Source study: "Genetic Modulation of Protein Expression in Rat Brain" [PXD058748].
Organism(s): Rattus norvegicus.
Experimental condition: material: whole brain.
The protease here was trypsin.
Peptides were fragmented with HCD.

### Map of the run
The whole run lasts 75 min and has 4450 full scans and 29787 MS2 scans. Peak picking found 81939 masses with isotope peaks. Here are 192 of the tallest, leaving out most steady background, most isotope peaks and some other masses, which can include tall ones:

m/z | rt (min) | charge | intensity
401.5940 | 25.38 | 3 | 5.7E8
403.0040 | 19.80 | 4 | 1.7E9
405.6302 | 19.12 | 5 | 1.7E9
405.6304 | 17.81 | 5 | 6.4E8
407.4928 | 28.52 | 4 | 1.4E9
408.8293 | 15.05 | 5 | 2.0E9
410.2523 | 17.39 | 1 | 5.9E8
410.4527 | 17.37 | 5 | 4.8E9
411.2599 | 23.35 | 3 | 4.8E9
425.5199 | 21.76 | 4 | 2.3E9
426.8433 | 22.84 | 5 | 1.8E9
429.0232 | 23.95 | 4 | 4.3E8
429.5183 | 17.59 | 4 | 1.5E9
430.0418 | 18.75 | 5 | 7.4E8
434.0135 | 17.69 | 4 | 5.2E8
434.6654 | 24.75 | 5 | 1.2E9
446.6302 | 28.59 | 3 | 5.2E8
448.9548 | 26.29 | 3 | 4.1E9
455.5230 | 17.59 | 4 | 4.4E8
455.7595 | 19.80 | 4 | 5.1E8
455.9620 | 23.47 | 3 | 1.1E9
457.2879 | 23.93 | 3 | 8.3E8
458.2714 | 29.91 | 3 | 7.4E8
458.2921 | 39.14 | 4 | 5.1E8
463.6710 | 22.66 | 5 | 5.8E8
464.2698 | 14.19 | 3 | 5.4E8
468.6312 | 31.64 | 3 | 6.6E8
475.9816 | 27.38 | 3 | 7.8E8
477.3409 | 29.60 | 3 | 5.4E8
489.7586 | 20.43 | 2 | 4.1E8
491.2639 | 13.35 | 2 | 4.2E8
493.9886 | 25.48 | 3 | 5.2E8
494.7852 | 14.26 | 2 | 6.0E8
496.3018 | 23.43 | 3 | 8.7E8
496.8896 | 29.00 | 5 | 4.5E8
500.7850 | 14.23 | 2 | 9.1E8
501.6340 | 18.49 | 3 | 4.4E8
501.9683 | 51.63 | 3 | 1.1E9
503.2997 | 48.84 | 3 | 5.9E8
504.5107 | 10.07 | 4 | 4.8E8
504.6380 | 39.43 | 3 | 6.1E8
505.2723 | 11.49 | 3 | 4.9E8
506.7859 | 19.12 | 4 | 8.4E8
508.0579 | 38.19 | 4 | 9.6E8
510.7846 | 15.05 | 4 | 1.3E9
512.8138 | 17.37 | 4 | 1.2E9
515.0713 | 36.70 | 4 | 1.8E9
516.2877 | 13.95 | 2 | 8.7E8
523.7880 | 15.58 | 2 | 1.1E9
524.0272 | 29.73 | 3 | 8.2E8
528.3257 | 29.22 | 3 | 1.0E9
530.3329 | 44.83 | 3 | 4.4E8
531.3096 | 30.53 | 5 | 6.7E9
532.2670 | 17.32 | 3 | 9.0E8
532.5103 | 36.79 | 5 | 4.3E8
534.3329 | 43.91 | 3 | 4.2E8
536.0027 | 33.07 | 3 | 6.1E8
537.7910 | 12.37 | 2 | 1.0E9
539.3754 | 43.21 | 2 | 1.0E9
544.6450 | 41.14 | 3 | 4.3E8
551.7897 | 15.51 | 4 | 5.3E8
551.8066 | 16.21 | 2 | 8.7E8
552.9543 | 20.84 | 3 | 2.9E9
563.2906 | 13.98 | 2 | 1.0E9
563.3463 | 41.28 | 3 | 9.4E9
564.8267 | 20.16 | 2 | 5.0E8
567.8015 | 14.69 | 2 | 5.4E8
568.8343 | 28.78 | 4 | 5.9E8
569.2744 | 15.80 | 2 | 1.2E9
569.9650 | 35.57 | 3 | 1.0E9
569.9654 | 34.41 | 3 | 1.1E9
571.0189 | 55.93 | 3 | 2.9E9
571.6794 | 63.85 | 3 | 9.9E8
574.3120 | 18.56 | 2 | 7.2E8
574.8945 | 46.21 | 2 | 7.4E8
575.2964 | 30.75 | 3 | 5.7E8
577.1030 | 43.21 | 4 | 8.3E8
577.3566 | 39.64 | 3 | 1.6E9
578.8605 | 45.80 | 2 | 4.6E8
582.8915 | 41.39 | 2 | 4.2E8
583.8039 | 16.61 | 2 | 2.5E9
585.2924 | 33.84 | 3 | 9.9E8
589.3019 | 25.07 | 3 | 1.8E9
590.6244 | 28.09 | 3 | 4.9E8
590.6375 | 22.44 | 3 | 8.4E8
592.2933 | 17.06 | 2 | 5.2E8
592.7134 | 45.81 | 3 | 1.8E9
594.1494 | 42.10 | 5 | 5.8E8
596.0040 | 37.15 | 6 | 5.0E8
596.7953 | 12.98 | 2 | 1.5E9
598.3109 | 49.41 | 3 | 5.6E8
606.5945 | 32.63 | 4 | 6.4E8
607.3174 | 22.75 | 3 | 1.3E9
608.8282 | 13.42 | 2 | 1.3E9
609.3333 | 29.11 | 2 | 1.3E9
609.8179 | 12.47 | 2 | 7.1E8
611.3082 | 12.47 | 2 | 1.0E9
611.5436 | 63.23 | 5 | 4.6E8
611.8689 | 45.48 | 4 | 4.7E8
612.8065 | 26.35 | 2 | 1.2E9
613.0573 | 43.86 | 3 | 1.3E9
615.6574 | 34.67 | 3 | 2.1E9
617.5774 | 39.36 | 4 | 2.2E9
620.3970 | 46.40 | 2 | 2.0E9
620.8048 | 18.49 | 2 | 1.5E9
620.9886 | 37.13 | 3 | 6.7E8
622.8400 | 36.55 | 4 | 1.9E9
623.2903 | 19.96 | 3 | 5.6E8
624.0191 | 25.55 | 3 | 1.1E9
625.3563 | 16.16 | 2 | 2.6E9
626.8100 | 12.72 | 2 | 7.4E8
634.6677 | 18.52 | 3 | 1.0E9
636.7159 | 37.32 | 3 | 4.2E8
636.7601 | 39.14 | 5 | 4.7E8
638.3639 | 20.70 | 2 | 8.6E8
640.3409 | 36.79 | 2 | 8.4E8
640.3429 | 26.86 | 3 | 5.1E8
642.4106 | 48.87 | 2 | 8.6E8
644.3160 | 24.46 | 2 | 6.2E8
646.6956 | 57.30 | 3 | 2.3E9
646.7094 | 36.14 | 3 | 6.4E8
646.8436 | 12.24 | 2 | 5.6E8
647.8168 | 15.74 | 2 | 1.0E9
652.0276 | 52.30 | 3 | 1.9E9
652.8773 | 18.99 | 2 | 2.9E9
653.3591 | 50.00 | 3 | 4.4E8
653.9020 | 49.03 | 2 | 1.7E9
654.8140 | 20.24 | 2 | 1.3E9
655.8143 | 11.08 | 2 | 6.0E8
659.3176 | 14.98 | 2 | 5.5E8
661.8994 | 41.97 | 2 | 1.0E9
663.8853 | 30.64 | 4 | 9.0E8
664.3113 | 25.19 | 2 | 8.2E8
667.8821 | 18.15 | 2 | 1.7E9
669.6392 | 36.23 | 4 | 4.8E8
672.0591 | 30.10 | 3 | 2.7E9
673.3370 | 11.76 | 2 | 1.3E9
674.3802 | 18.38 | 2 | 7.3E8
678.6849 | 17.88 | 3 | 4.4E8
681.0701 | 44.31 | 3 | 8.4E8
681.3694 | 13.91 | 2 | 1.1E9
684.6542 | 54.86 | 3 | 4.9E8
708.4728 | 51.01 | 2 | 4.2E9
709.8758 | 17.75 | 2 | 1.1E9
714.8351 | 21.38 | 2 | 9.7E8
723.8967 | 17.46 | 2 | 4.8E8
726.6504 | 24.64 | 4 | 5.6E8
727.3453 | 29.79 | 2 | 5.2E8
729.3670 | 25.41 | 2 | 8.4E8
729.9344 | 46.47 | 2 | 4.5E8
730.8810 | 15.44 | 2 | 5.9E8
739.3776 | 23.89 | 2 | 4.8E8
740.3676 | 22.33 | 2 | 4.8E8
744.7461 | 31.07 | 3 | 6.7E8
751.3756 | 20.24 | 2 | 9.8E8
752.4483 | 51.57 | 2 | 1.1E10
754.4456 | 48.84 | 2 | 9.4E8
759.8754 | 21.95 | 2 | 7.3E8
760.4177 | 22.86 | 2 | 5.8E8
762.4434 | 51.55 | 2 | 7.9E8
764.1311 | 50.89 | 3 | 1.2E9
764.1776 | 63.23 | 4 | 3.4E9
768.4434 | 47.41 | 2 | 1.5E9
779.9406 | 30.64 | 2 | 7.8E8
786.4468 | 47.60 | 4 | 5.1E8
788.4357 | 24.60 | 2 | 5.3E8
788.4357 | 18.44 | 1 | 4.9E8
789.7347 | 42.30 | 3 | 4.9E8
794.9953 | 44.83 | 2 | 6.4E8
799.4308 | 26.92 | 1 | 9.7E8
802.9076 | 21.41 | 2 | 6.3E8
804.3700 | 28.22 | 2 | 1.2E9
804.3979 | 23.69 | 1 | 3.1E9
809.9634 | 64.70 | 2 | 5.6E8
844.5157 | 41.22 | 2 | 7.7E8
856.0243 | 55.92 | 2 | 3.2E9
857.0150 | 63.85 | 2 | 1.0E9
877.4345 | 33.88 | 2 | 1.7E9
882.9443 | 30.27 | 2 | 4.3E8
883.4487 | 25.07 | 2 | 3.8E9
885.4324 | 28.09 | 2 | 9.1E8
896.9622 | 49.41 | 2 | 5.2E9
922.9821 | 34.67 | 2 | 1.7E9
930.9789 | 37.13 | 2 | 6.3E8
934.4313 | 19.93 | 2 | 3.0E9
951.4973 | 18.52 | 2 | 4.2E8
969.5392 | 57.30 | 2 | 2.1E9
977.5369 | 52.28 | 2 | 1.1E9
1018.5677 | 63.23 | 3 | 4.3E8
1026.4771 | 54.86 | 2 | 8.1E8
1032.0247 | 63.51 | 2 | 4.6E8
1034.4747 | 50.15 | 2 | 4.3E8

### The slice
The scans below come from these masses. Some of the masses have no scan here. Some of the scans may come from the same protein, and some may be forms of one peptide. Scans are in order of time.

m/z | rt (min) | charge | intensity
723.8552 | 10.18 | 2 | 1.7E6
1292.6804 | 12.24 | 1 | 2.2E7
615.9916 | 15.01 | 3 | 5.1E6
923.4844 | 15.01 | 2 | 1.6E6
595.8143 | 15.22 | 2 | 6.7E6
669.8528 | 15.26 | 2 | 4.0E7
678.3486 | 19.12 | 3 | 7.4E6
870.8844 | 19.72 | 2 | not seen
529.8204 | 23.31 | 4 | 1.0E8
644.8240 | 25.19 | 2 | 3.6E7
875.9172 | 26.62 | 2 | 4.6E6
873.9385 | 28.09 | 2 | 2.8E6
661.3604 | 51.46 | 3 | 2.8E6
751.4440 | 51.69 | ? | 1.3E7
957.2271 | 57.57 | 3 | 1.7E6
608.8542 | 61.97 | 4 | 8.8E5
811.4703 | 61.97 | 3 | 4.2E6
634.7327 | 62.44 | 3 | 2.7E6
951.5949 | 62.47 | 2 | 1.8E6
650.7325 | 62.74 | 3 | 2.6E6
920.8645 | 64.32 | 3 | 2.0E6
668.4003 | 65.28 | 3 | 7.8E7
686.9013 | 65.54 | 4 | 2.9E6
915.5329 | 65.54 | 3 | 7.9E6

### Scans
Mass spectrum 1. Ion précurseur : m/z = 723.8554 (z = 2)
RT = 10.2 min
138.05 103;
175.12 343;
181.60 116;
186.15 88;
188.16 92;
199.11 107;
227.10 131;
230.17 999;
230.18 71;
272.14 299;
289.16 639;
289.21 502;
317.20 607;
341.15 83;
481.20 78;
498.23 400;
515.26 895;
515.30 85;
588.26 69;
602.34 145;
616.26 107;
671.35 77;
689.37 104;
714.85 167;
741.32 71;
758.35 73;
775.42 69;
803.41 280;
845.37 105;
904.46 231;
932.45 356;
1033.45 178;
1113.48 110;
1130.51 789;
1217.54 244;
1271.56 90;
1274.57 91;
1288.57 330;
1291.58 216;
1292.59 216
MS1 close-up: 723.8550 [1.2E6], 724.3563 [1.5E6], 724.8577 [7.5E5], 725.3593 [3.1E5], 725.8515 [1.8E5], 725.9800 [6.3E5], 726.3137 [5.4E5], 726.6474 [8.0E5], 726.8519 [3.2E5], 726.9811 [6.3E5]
Candidate sequences: {"[+229.1629]-SPTSSNEPENR": "confident"}
Source protein: RING-type E3 ubiquitin transferase (Trim36, F1LY63)
Peak identities:
  175.12 y(1)
  199.11 internal PT
  227.10 internal EP
  230.17 tag ion
  272.14 y(2)-17
  289.16 y(2)
  289.21 a(1)
  317.20 b(1)
  341.15 internal NEP
  498.23 y(4)-17
  515.26 y(4)
  515.30 b(3)
  602.34 b(4)
  616.26 internal PTSSNE
  689.37 b(5)
  714.85 precursor-18(2+)
  741.32 y(6)-17
  758.35 y(6)
  775.42 a(6)
  803.41 b(6)
  845.37 y(7)
  904.46 a(7)
  932.45 b(7)
  1033.45 y(9)
  1113.48 y(10)-17
  1130.51 y(10)

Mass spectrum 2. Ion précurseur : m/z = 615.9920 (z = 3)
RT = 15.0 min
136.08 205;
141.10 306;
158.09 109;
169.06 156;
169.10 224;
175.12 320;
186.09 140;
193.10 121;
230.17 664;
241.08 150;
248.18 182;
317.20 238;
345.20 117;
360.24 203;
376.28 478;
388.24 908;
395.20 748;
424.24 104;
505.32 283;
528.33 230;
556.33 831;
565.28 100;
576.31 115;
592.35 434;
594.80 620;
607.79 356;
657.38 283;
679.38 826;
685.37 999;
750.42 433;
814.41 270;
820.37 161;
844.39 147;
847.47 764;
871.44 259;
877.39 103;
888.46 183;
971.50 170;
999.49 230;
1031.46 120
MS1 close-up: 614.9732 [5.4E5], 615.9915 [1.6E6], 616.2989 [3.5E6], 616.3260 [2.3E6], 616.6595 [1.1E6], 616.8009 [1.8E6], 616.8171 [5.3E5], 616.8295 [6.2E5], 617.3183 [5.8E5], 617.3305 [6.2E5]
Candidate sequences: {"[+229.1629]-SAPAEEGQPASSEK[+229.1629]": "confident"}
Source protein: Spermatogenesis associated, serine-rich 2 (Spats2, A0A8I6ANK6)
Peak identities:
  141.10 internal AP-28
  158.09 internal GQ-28
  169.10 internal AP
  186.09 internal GQ
  230.17 tag ion
  317.20 b(1)
  360.24 a(2)
  376.28 y(1)
  388.24 b(2)
  424.24 y(6)(2+)
  505.32 y(2)
  528.33 a(4)
  556.33 b(4)
  592.35 y(3)
  657.38 a(5)
  679.38 y(4)
  685.37 b(5)
  750.42 y(5)
  814.41 b(6)
  847.47 y(6)
  871.44 b(7)
  971.50 a(8)
  999.49 b(8)

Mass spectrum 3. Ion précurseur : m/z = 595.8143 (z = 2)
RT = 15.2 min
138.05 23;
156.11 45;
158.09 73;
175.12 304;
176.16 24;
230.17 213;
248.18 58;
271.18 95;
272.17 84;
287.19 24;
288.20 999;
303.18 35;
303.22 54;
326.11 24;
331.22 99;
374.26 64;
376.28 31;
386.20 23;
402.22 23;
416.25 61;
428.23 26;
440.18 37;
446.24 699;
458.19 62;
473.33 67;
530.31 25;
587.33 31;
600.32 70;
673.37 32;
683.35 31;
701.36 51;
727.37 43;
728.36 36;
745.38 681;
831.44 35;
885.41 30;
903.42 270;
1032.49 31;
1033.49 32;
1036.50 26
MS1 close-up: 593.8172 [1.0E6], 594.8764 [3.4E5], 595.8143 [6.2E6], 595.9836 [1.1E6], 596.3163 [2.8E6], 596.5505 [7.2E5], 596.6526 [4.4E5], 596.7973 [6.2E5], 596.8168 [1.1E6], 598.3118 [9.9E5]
Candidate sequences: {"[+229.1629]-TDPGTSDLR": "confident"}
Source protein: E3 ubiquitin-protein ligase BRE1B (Rnf40, Q8CJB9)
Peak identities:
  158.09 y(1)-17
  175.12 y(1)
  230.17 tag ion
  271.18 y(2)-17
  288.20 y(2)
  303.22 a(1)
  331.22 b(1)
  386.20 y(3)-17
  428.23 b(2)-18
  446.24 b(2)
  458.19 internal PGTSD
  600.32 b(4)
  673.37 a(5)
  683.35 b(5)-18
  701.36 b(5)
  727.37 y(7)-18
  728.36 y(7)-17
  745.38 y(7)
  885.41 b(7)-18
  903.42 b(7)

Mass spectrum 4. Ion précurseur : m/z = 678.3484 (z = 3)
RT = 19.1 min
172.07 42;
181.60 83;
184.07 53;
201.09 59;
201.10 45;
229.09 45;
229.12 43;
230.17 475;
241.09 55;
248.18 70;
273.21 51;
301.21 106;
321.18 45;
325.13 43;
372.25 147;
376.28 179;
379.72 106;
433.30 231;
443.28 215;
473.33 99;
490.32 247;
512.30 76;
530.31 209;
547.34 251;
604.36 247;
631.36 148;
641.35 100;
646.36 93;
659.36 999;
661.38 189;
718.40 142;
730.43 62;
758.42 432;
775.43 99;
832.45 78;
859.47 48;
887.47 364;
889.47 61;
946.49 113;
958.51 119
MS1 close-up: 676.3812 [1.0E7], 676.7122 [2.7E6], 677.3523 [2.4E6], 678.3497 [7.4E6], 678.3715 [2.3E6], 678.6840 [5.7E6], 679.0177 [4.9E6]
Candidate sequences: {"[+229.1629]-AAASEVEAEGGGGGGGGGGK[+229.1629]": "confident"}
Source protein: vitamin-K-epoxide reductase (warfarin-sensitive) (Vkorc1l1, A0ABK0LTA0)
Peak identities:
  172.07 internal GGG
  201.09 internal EA
  229.09 internal GGGG
  229.12 internal EV
  230.17 tag ion
  273.21 a(1)
  301.21 b(1)
  372.25 b(2)
  376.28 y(1)
  433.30 y(2)
  443.28 b(3)
  490.32 y(3)
  512.30 b(4)-18
  530.31 b(4)
  547.34 y(4)
  604.36 y(5)
  631.36 a(5)
  641.35 b(5)-18
  659.36 b(5)
  661.38 y(6)
  718.40 y(7)
  730.43 a(6)
  758.42 b(6)
  775.43 y(8)
  832.45 y(9)
  859.47 a(7)
  887.47 b(7)
  889.47 y(10)
  946.49 y(11)
  958.51 b(8)

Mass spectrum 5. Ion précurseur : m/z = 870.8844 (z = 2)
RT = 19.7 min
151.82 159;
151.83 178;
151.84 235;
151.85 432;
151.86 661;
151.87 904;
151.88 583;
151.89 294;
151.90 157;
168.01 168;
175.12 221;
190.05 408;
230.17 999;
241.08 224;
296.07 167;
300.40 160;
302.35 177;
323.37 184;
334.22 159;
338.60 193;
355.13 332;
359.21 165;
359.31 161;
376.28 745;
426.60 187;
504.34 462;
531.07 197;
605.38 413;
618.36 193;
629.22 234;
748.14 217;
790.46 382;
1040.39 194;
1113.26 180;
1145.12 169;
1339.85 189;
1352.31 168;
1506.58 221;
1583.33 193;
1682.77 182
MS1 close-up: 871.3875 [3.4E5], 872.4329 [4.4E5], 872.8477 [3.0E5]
Candidate sequences: {"[+42.0106]-M[+15.9949]EENMEEGQTQK[+229.1629]": "possible", "[+42.0106]-MEENM[+15.9949]EEGQTQK[+229.1629]": "unlikely"}
The fragments leave the site open.
Source protein: Neuronal membrane glycoprotein M6-a (Gpm6a, Q812E9), if the peptide is right
Peak identities under the best match:
  190.05 b(1)
  230.17 tag ion
  376.28 y(1)
  504.34 y(2)
  605.38 y(3)
  629.22 b(5)-64
  790.46 y(5)

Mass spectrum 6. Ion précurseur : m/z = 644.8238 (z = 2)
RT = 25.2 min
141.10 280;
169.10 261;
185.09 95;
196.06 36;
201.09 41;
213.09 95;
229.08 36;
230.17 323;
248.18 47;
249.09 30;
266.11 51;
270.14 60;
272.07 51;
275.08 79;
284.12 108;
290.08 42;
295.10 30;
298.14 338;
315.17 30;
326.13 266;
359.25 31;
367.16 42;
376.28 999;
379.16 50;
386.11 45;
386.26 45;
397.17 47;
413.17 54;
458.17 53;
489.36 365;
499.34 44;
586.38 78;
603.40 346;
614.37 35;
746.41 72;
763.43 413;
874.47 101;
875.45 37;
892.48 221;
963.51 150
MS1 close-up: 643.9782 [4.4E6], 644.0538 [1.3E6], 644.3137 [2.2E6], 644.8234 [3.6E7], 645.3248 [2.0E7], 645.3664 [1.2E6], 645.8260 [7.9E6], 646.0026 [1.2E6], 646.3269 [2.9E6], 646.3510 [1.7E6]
Candidate sequences: {"[+42.0106]-ADPAEC[+57.0215]NIK[+229.1629]": "confident"}
Source protein: Kinesin-1 heavy chain (Kif5b, Q2PQA9)
Peak identities:
  141.10 internal PA-28
  169.10 internal PA
  185.09 internal DP-28
  201.09 a(2)
  213.09 internal DP
  229.08 b(2)
  230.17 tag ion
  272.07 internal EC[+57.0215]-18
  275.08 internal C[+57.0215]N
  284.12 internal DPA
  290.08 internal EC[+57.0215]
  298.14 a(3)
  326.13 b(3)
  359.25 y(1)-17
  376.28 y(1)
  379.16 b(4)-18
  397.17 b(4)
  413.17 internal DPAE
  458.17 internal PAEC[+57.0215]
  489.36 y(2)
  586.38 y(3)-17
  603.40 y(3)
  746.41 y(4)-17
  763.43 y(4)
  874.47 y(5)-18
  875.45 y(5)-17
  892.48 y(5)
  963.51 y(6)

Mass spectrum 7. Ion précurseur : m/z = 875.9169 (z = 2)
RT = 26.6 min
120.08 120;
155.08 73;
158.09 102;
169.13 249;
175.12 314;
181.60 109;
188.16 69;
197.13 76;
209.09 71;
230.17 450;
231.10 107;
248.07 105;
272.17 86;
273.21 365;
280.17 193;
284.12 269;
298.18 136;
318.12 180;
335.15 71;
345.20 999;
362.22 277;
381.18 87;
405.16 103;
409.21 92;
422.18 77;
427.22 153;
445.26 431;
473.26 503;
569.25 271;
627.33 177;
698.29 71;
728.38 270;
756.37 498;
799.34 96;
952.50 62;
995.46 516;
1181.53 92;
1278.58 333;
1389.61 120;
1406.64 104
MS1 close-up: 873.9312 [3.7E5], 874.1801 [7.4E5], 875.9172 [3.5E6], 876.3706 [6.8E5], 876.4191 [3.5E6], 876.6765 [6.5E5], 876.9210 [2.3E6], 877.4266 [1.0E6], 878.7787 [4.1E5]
Candidate sequences: {"[+229.1629]-DQPGEPVTEFSC[+57.0215]R": "confident"}
Source protein: Chondroitin sulfate proteoglycan 4 (Cspg4, Q00657)
Peak identities:
  120.08 immonium F
  155.08 internal PG
  158.09 y(1)-17
  169.13 internal PV-28
  175.12 y(1)
  197.13 internal PV
  230.17 tag ion
  231.10 internal TE
  248.07 internal SC[+57.0215]
  280.17 internal PVT-18
  284.12 internal PGE
  298.18 internal PVT
  318.12 y(2)-17
  335.15 y(2)
  345.20 b(1)
  381.18 internal PGEP
  405.16 y(3)-17
  422.18 y(3)
  427.22 internal EPVT
  445.26 a(2)
  473.26 b(2)
  569.25 y(4)
  627.33 b(4)
  698.29 y(5)
  728.38 a(5)
  756.37 b(5)
  799.34 y(6)
  952.50 b(7)
  995.46 y(8)
  1181.53 y(10)
  1278.58 y(11)
  1389.61 y(12)-17
  1406.64 y(12)

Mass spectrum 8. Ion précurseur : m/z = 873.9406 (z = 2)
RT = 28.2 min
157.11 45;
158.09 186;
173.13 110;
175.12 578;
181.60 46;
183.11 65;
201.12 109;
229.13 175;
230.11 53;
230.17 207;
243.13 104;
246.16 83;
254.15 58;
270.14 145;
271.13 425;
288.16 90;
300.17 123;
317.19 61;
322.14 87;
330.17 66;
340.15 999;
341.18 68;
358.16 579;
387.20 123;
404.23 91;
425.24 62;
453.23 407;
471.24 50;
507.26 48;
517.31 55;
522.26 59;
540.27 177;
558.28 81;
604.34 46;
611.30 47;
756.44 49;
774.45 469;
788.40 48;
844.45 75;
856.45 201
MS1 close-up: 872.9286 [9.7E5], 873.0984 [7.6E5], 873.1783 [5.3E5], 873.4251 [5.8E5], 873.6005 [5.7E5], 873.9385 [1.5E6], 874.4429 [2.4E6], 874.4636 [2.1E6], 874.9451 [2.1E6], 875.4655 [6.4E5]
Candidate sequences: {"[+229.1629]-SVSEINSDDELPGR": "possible"}
Source protein: TATA element modulatory factor 1 (Tmf1, A0A0G2JZ48), if the peptide is right
Peak identities:
  157.11 y(1)-18
  158.09 y(1)-17
  175.12 y(1)
  230.17 tag ion
  558.28 y(10)(2+)

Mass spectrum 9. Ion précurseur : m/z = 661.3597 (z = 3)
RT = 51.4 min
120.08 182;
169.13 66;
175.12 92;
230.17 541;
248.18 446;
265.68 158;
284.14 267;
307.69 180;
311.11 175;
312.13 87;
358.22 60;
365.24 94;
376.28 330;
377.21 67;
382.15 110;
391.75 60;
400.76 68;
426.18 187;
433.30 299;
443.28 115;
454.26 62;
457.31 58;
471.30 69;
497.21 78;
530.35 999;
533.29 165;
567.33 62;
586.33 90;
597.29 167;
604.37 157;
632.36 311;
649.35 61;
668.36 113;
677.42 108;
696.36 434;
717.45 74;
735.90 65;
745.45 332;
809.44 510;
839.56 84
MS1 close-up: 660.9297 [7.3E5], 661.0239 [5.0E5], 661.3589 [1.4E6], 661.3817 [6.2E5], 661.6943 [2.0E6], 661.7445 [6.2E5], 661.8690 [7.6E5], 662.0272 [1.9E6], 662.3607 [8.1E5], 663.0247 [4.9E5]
Candidate sequences: {"[+229.1629]-RLDTLLAC[+57.0215]FNLSSSR": "unlikely"}
Source protein: Constitutive coactivator of peroxisome proliferator-activated receptor gamma (Fam120b, A0A0G2K8J8), if the peptide is right
Peak identities:
  120.08 immonium F
  175.12 y(1)
  230.17 tag ion
  307.69 b(3)(2+)
  358.22 b(4)(2+)
  471.30 b(6)(2+)

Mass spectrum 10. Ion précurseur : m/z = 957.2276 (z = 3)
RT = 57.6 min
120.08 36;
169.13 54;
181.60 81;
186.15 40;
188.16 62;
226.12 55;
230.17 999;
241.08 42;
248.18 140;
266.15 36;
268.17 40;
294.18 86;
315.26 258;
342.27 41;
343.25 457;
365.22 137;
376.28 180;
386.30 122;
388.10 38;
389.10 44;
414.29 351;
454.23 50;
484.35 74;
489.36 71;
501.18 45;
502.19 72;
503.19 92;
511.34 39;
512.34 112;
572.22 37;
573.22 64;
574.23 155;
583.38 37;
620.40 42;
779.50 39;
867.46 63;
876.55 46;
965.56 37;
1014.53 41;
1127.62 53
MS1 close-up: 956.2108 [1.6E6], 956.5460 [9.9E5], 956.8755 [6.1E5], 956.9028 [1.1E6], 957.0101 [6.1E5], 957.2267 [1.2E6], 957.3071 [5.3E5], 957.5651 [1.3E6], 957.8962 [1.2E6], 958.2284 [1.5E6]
Candidate sequences: {"[+229.1629]-LAPPVAPGK[+229.1629]PQLDLFSC[+57.0215]MLK[+229.1629]": "probable"}
Source protein: BMP/retinoic acid-inducible neural-specific protein 1 (Brinp1, Q925T8)
Peak identities:
  120.08 immonium F
  226.12 internal APG
  230.17 tag ion
  266.15 internal APP
  268.17 internal PVA
  294.18 internal PPV
  315.26 a(1)
  343.25 b(1)
  365.22 internal APPV
  376.28 y(1)
  386.30 a(2)
  414.29 b(2)
  454.23 internal PQLD
  489.36 y(2)
  511.34 b(3)
  512.34 internal PGK[+229.1629]
  583.38 internal K[+229.1629]PQ
  620.40 y(3)
  779.50 internal PVAPGK[+229.1629]
  867.46 y(5)
  1014.53 y(6)
  1127.62 y(7)

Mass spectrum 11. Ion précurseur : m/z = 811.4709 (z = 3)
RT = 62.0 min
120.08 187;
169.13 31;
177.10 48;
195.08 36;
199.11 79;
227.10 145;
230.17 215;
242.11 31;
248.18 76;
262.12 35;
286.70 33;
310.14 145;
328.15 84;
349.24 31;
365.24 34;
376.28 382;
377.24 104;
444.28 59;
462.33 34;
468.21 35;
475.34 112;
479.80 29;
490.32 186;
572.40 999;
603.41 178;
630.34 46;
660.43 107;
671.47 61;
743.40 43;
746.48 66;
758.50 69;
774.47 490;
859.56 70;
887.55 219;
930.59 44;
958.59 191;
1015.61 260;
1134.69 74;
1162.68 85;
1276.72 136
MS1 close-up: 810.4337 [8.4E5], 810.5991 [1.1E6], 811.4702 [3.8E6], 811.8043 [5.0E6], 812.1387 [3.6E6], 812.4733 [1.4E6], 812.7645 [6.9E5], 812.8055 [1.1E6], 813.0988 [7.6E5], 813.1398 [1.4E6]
Candidate sequences: {"[+229.1629]-FLLGNLAGFNPETASVPVK[+229.1629]": "confident"}
Source protein: Isoleucine--tRNA ligase, mitochondrial (Iars2, A0A0G2K261)
Peak identities:
  120.08 immonium F
  199.11 internal PE-28
  227.10 internal PE
  230.17 tag ion
  262.12 internal FN
  286.70 y(3)(2+)
  310.14 internal PET-18
  328.15 internal PET
  349.24 a(1)
  376.28 y(1)
  377.24 b(1)
  462.33 a(2)
  475.34 y(2)
  490.32 b(2)
  572.40 y(3)
  603.41 b(3)
  660.43 b(4)
  671.47 y(4)
  746.48 a(5)
  758.50 y(5)
  774.47 b(5)
  859.56 a(6)
  887.55 b(6)
  930.59 y(7)
  958.59 b(7)
  1015.61 b(8)
  1134.69 a(9)
  1162.68 b(9)
  1276.72 b(10)

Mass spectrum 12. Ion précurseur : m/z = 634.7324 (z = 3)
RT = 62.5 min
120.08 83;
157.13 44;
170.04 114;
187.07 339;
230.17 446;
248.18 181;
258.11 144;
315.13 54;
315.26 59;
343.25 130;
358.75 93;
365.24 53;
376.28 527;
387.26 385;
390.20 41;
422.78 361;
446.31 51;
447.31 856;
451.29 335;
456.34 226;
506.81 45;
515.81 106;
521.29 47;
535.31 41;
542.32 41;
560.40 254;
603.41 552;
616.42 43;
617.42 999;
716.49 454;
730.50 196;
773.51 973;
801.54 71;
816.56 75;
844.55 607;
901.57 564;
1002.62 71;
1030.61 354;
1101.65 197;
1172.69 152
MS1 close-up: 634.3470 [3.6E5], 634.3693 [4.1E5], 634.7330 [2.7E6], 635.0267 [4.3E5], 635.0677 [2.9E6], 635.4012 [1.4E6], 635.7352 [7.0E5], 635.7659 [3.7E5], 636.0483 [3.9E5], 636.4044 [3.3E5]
Candidate sequences: {"[+229.1629]-ILFLGAGEAALGIAK[+229.1629]": "confident"}
Source protein: Malic enzyme (Me2, A0A0G2K502)
Peak identities:
  120.08 immonium F
  187.07 internal GE
  230.17 tag ion
  258.11 internal AGE
  315.13 internal GAGE
  315.26 a(1)
  343.25 b(1)
  376.28 y(1)
  447.31 y(2)
  456.34 b(2)
  560.40 y(3)
  603.41 b(3)
  617.42 y(4)
  716.49 b(4)
  730.50 y(5)
  773.51 b(5)
  801.54 y(6)
  816.56 a(6)
  844.55 b(6)
  901.57 b(7)
  1002.62 a(8)
  1030.61 b(8)
  1101.65 b(9)
  1172.69 b(10)

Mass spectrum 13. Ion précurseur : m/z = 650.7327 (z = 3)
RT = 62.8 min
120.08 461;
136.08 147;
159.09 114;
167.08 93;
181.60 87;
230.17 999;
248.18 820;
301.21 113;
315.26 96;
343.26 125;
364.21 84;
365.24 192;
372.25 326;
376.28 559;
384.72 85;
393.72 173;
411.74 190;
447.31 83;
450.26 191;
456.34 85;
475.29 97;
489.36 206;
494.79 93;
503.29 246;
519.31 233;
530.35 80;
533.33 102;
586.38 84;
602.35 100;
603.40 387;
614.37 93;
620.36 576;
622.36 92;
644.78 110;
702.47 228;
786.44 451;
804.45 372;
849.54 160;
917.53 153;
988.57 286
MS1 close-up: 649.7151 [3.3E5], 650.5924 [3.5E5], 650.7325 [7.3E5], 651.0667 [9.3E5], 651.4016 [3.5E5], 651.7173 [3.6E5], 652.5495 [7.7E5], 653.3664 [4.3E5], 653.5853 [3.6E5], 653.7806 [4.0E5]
Candidate sequences: {"[+229.1629]-FAATPSLALFVNLK[+229.1629]": "confident"}
Source protein: Dedicator of cyto-kinesis 1 (Dock1, A0ABK0LYE1)
Peak identities:
  120.08 immonium F
  230.17 tag ion
  376.28 y(1)
  489.36 y(2)
  519.31 b(3)
  586.38 y(3)-17
  602.35 b(4)-18
  603.40 y(3)
  620.36 b(4)
  702.47 y(4)
  786.44 b(6)-18
  804.45 b(6)
  849.54 y(5)
  917.53 b(7)
  988.57 b(8)

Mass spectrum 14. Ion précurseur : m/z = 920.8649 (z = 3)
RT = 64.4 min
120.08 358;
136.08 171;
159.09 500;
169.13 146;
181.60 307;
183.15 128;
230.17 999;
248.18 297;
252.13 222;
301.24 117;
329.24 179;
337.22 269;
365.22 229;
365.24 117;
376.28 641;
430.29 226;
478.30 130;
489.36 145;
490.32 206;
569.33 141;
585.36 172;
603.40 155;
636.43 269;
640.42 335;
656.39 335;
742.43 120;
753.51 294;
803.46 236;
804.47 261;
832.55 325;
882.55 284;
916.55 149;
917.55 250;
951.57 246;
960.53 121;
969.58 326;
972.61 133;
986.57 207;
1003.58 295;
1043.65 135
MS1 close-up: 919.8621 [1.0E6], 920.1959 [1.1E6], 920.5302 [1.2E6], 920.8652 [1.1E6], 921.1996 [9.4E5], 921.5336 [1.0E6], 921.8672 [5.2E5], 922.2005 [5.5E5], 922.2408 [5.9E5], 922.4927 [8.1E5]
Candidate sequences: {"[+229.1629]-VTPLLESWALSQVAGM[+15.9949]PVFLK[+229.1629]": "confident"}
Source protein: Serine dehydratase-like (Sdsl, A0A6N3IN21)
Peak identities:
  120.08 immonium F
  159.09 immonium W
  230.17 tag ion
  301.24 a(1)
  329.24 b(1)
  376.28 y(1)
  430.29 b(2)
  489.36 y(2)
  636.43 y(3)
  640.42 b(4)
  753.51 b(5)
  803.46 y(13)(2+)
  832.55 y(5)
  882.55 b(6)
  951.57 b(7)-18
  969.58 b(7)
  972.61 y(7)-64
  1043.65 y(8)-64

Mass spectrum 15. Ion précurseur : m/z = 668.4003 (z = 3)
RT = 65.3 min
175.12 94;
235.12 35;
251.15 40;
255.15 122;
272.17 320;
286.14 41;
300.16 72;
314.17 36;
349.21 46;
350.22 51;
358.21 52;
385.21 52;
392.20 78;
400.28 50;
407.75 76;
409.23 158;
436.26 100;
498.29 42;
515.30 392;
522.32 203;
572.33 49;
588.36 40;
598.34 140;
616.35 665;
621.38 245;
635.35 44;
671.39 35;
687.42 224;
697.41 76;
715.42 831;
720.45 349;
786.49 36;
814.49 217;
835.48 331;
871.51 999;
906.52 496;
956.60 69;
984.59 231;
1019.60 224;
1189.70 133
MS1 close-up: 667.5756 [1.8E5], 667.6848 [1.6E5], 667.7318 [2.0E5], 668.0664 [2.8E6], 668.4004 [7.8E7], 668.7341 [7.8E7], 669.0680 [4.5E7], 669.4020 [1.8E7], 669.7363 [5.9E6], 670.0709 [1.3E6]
Candidate sequences: {"[+229.1629]-GLDTVVGLLADVVLHPR": "confident"}
Source protein: Mitochondrial-processing peptidase subunit alpha (Pmpca, P20069)
Peak identities:
  175.12 y(1)
  235.12 internal HP
  251.15 internal LH
  255.15 y(2)-17
  272.17 y(2)
  286.14 internal ADV
  300.16 internal LAD
  314.17 internal DVV
  350.22 internal VLH
  385.21 internal ADVV
  392.20 y(3)-17
  400.28 b(2)
  409.23 y(3)
  515.30 b(3)
  522.32 y(4)
  588.36 a(4)
  598.34 b(4)-18
  616.35 b(4)
  621.38 y(5)
  687.42 a(5)
  697.41 b(5)-18
  715.42 b(5)
  720.45 y(6)
  786.49 a(6)
  814.49 b(6)
  835.48 y(7)
  871.51 b(7)
  906.52 y(8)
  956.60 a(8)
  984.59 b(8)
  1019.60 y(9)
  1189.70 y(11)

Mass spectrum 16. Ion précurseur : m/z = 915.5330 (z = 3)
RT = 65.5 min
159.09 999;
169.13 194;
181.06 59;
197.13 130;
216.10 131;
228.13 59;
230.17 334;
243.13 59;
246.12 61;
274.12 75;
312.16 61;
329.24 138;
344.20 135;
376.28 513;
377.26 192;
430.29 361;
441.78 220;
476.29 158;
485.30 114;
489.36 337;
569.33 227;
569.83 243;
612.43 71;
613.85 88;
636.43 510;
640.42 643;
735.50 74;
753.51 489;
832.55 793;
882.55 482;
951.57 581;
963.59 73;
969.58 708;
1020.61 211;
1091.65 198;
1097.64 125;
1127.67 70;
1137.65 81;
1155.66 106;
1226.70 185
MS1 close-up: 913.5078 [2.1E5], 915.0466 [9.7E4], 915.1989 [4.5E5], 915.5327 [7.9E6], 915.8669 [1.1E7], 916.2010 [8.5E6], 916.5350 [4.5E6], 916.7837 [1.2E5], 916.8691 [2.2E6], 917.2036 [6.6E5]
Relative to scan 14, the neutral mass is about 16.00 Da lighter. Shared peaks include scan 14's b(4), b(5), b(6), b(7), y(1), y(2), y(3) and y(5).
Candidate sequences: {"[+229.1629]-VTPLLESWALSQVAGMPVFLK[+229.1629]": "confident"}
Source protein: Serine dehydratase-like (Sdsl, A0A6N3IN21)
Peak identities:
  159.09 immonium W
  169.13 internal PV-28
  197.13 internal PV
  216.10 internal SQ
  228.13 internal QV
  230.17 tag ion
  243.13 internal LE
  246.12 internal SW-28
  274.12 internal SW
  329.24 b(1)
  344.20 internal PVF
  376.28 y(1)
  430.29 b(2)
  489.36 y(2)
  612.43 a(4)
  636.43 y(3)
  640.42 b(4)
  735.50 y(4)
  753.51 b(5)
  832.55 y(5)
  882.55 b(6)
  951.57 b(7)-18
  963.59 y(6)
  969.58 b(7)
  1020.61 y(7)
  1091.65 y(8)
  1127.67 a(8)
  1137.65 b(8)-18
  1155.66 b(8)
  1226.70 b(9)

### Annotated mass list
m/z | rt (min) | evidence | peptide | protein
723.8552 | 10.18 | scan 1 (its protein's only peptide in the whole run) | [+229.1629]-SPTSSNEPENR | Trim36 (rests on one peptide)
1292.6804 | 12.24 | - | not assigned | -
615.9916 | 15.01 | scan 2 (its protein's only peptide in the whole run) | [+229.1629]-SAPAEEGQPASSEK[+229.1629] | Spats2 (rests on one peptide)
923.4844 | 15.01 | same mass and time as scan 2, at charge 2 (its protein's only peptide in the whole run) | [+229.1629]-SAPAEEGQPASSEK[+229.1629] | Spats2 (rests on one peptide)
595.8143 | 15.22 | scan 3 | [+229.1629]-TDPGTSDLR | Rnf40
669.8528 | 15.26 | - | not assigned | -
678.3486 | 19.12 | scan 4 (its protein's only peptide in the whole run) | [+229.1629]-AAASEVEAEGGGGGGGGGGK[+229.1629] | Vkorc1l1 (rests on one peptide)
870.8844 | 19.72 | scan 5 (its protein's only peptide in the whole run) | [+42.0106]-M[+15.9949]EENMEEGQTQK[+229.1629] (uncertain) | Gpm6a, if the peptide is right (rests on one peptide)
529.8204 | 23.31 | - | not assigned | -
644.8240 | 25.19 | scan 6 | [+42.0106]-ADPAEC[+57.0215]NIK[+229.1629] | Kif5b
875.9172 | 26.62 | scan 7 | [+229.1629]-DQPGEPVTEFSC[+57.0215]R | Cspg4
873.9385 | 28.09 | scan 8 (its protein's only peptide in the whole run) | [+229.1629]-SVSEINSDDELPGR (uncertain) | Tmf1, if the peptide is right (rests on one peptide)
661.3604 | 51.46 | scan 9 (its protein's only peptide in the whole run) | [+229.1629]-RLDTLLAC[+57.0215]FNLSSSR (only a guess) | Fam120b, if the peptide is right (rests on one peptide)
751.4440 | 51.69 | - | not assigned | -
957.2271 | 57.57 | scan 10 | [+229.1629]-LAPPVAPGK[+229.1629]PQLDLFSC[+57.0215]MLK[+229.1629] | Brinp1
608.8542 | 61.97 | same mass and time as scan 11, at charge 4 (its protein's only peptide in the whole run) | [+229.1629]-FLLGNLAGFNPETASVPVK[+229.1629] | Iars2 (rests on one peptide)
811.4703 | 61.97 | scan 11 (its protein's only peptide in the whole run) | [+229.1629]-FLLGNLAGFNPETASVPVK[+229.1629] | Iars2 (rests on one peptide)
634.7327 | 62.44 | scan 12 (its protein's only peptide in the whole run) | [+229.1629]-ILFLGAGEAALGIAK[+229.1629] | Me2 (rests on one peptide)
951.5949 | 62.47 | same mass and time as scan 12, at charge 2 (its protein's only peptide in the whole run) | [+229.1629]-ILFLGAGEAALGIAK[+229.1629] | Me2 (rests on one peptide)
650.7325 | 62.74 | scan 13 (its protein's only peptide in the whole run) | [+229.1629]-FAATPSLALFVNLK[+229.1629] | Dock1 (rests on one peptide)
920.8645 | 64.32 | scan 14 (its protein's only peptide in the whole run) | [+229.1629]-VTPLLESWALSQVAGM[+15.9949]PVFLK[+229.1629] | Sdsl (rests on one peptide)
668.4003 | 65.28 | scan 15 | [+229.1629]-GLDTVVGLLADVVLHPR | Pmpca
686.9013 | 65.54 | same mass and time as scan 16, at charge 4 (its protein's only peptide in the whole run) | [+229.1629]-VTPLLESWALSQVAGMPVFLK[+229.1629] | Sdsl (rests on one peptide)
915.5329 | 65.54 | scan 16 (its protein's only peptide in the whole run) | [+229.1629]-VTPLLESWALSQVAGMPVFLK[+229.1629] | Sdsl (rests on one peptide)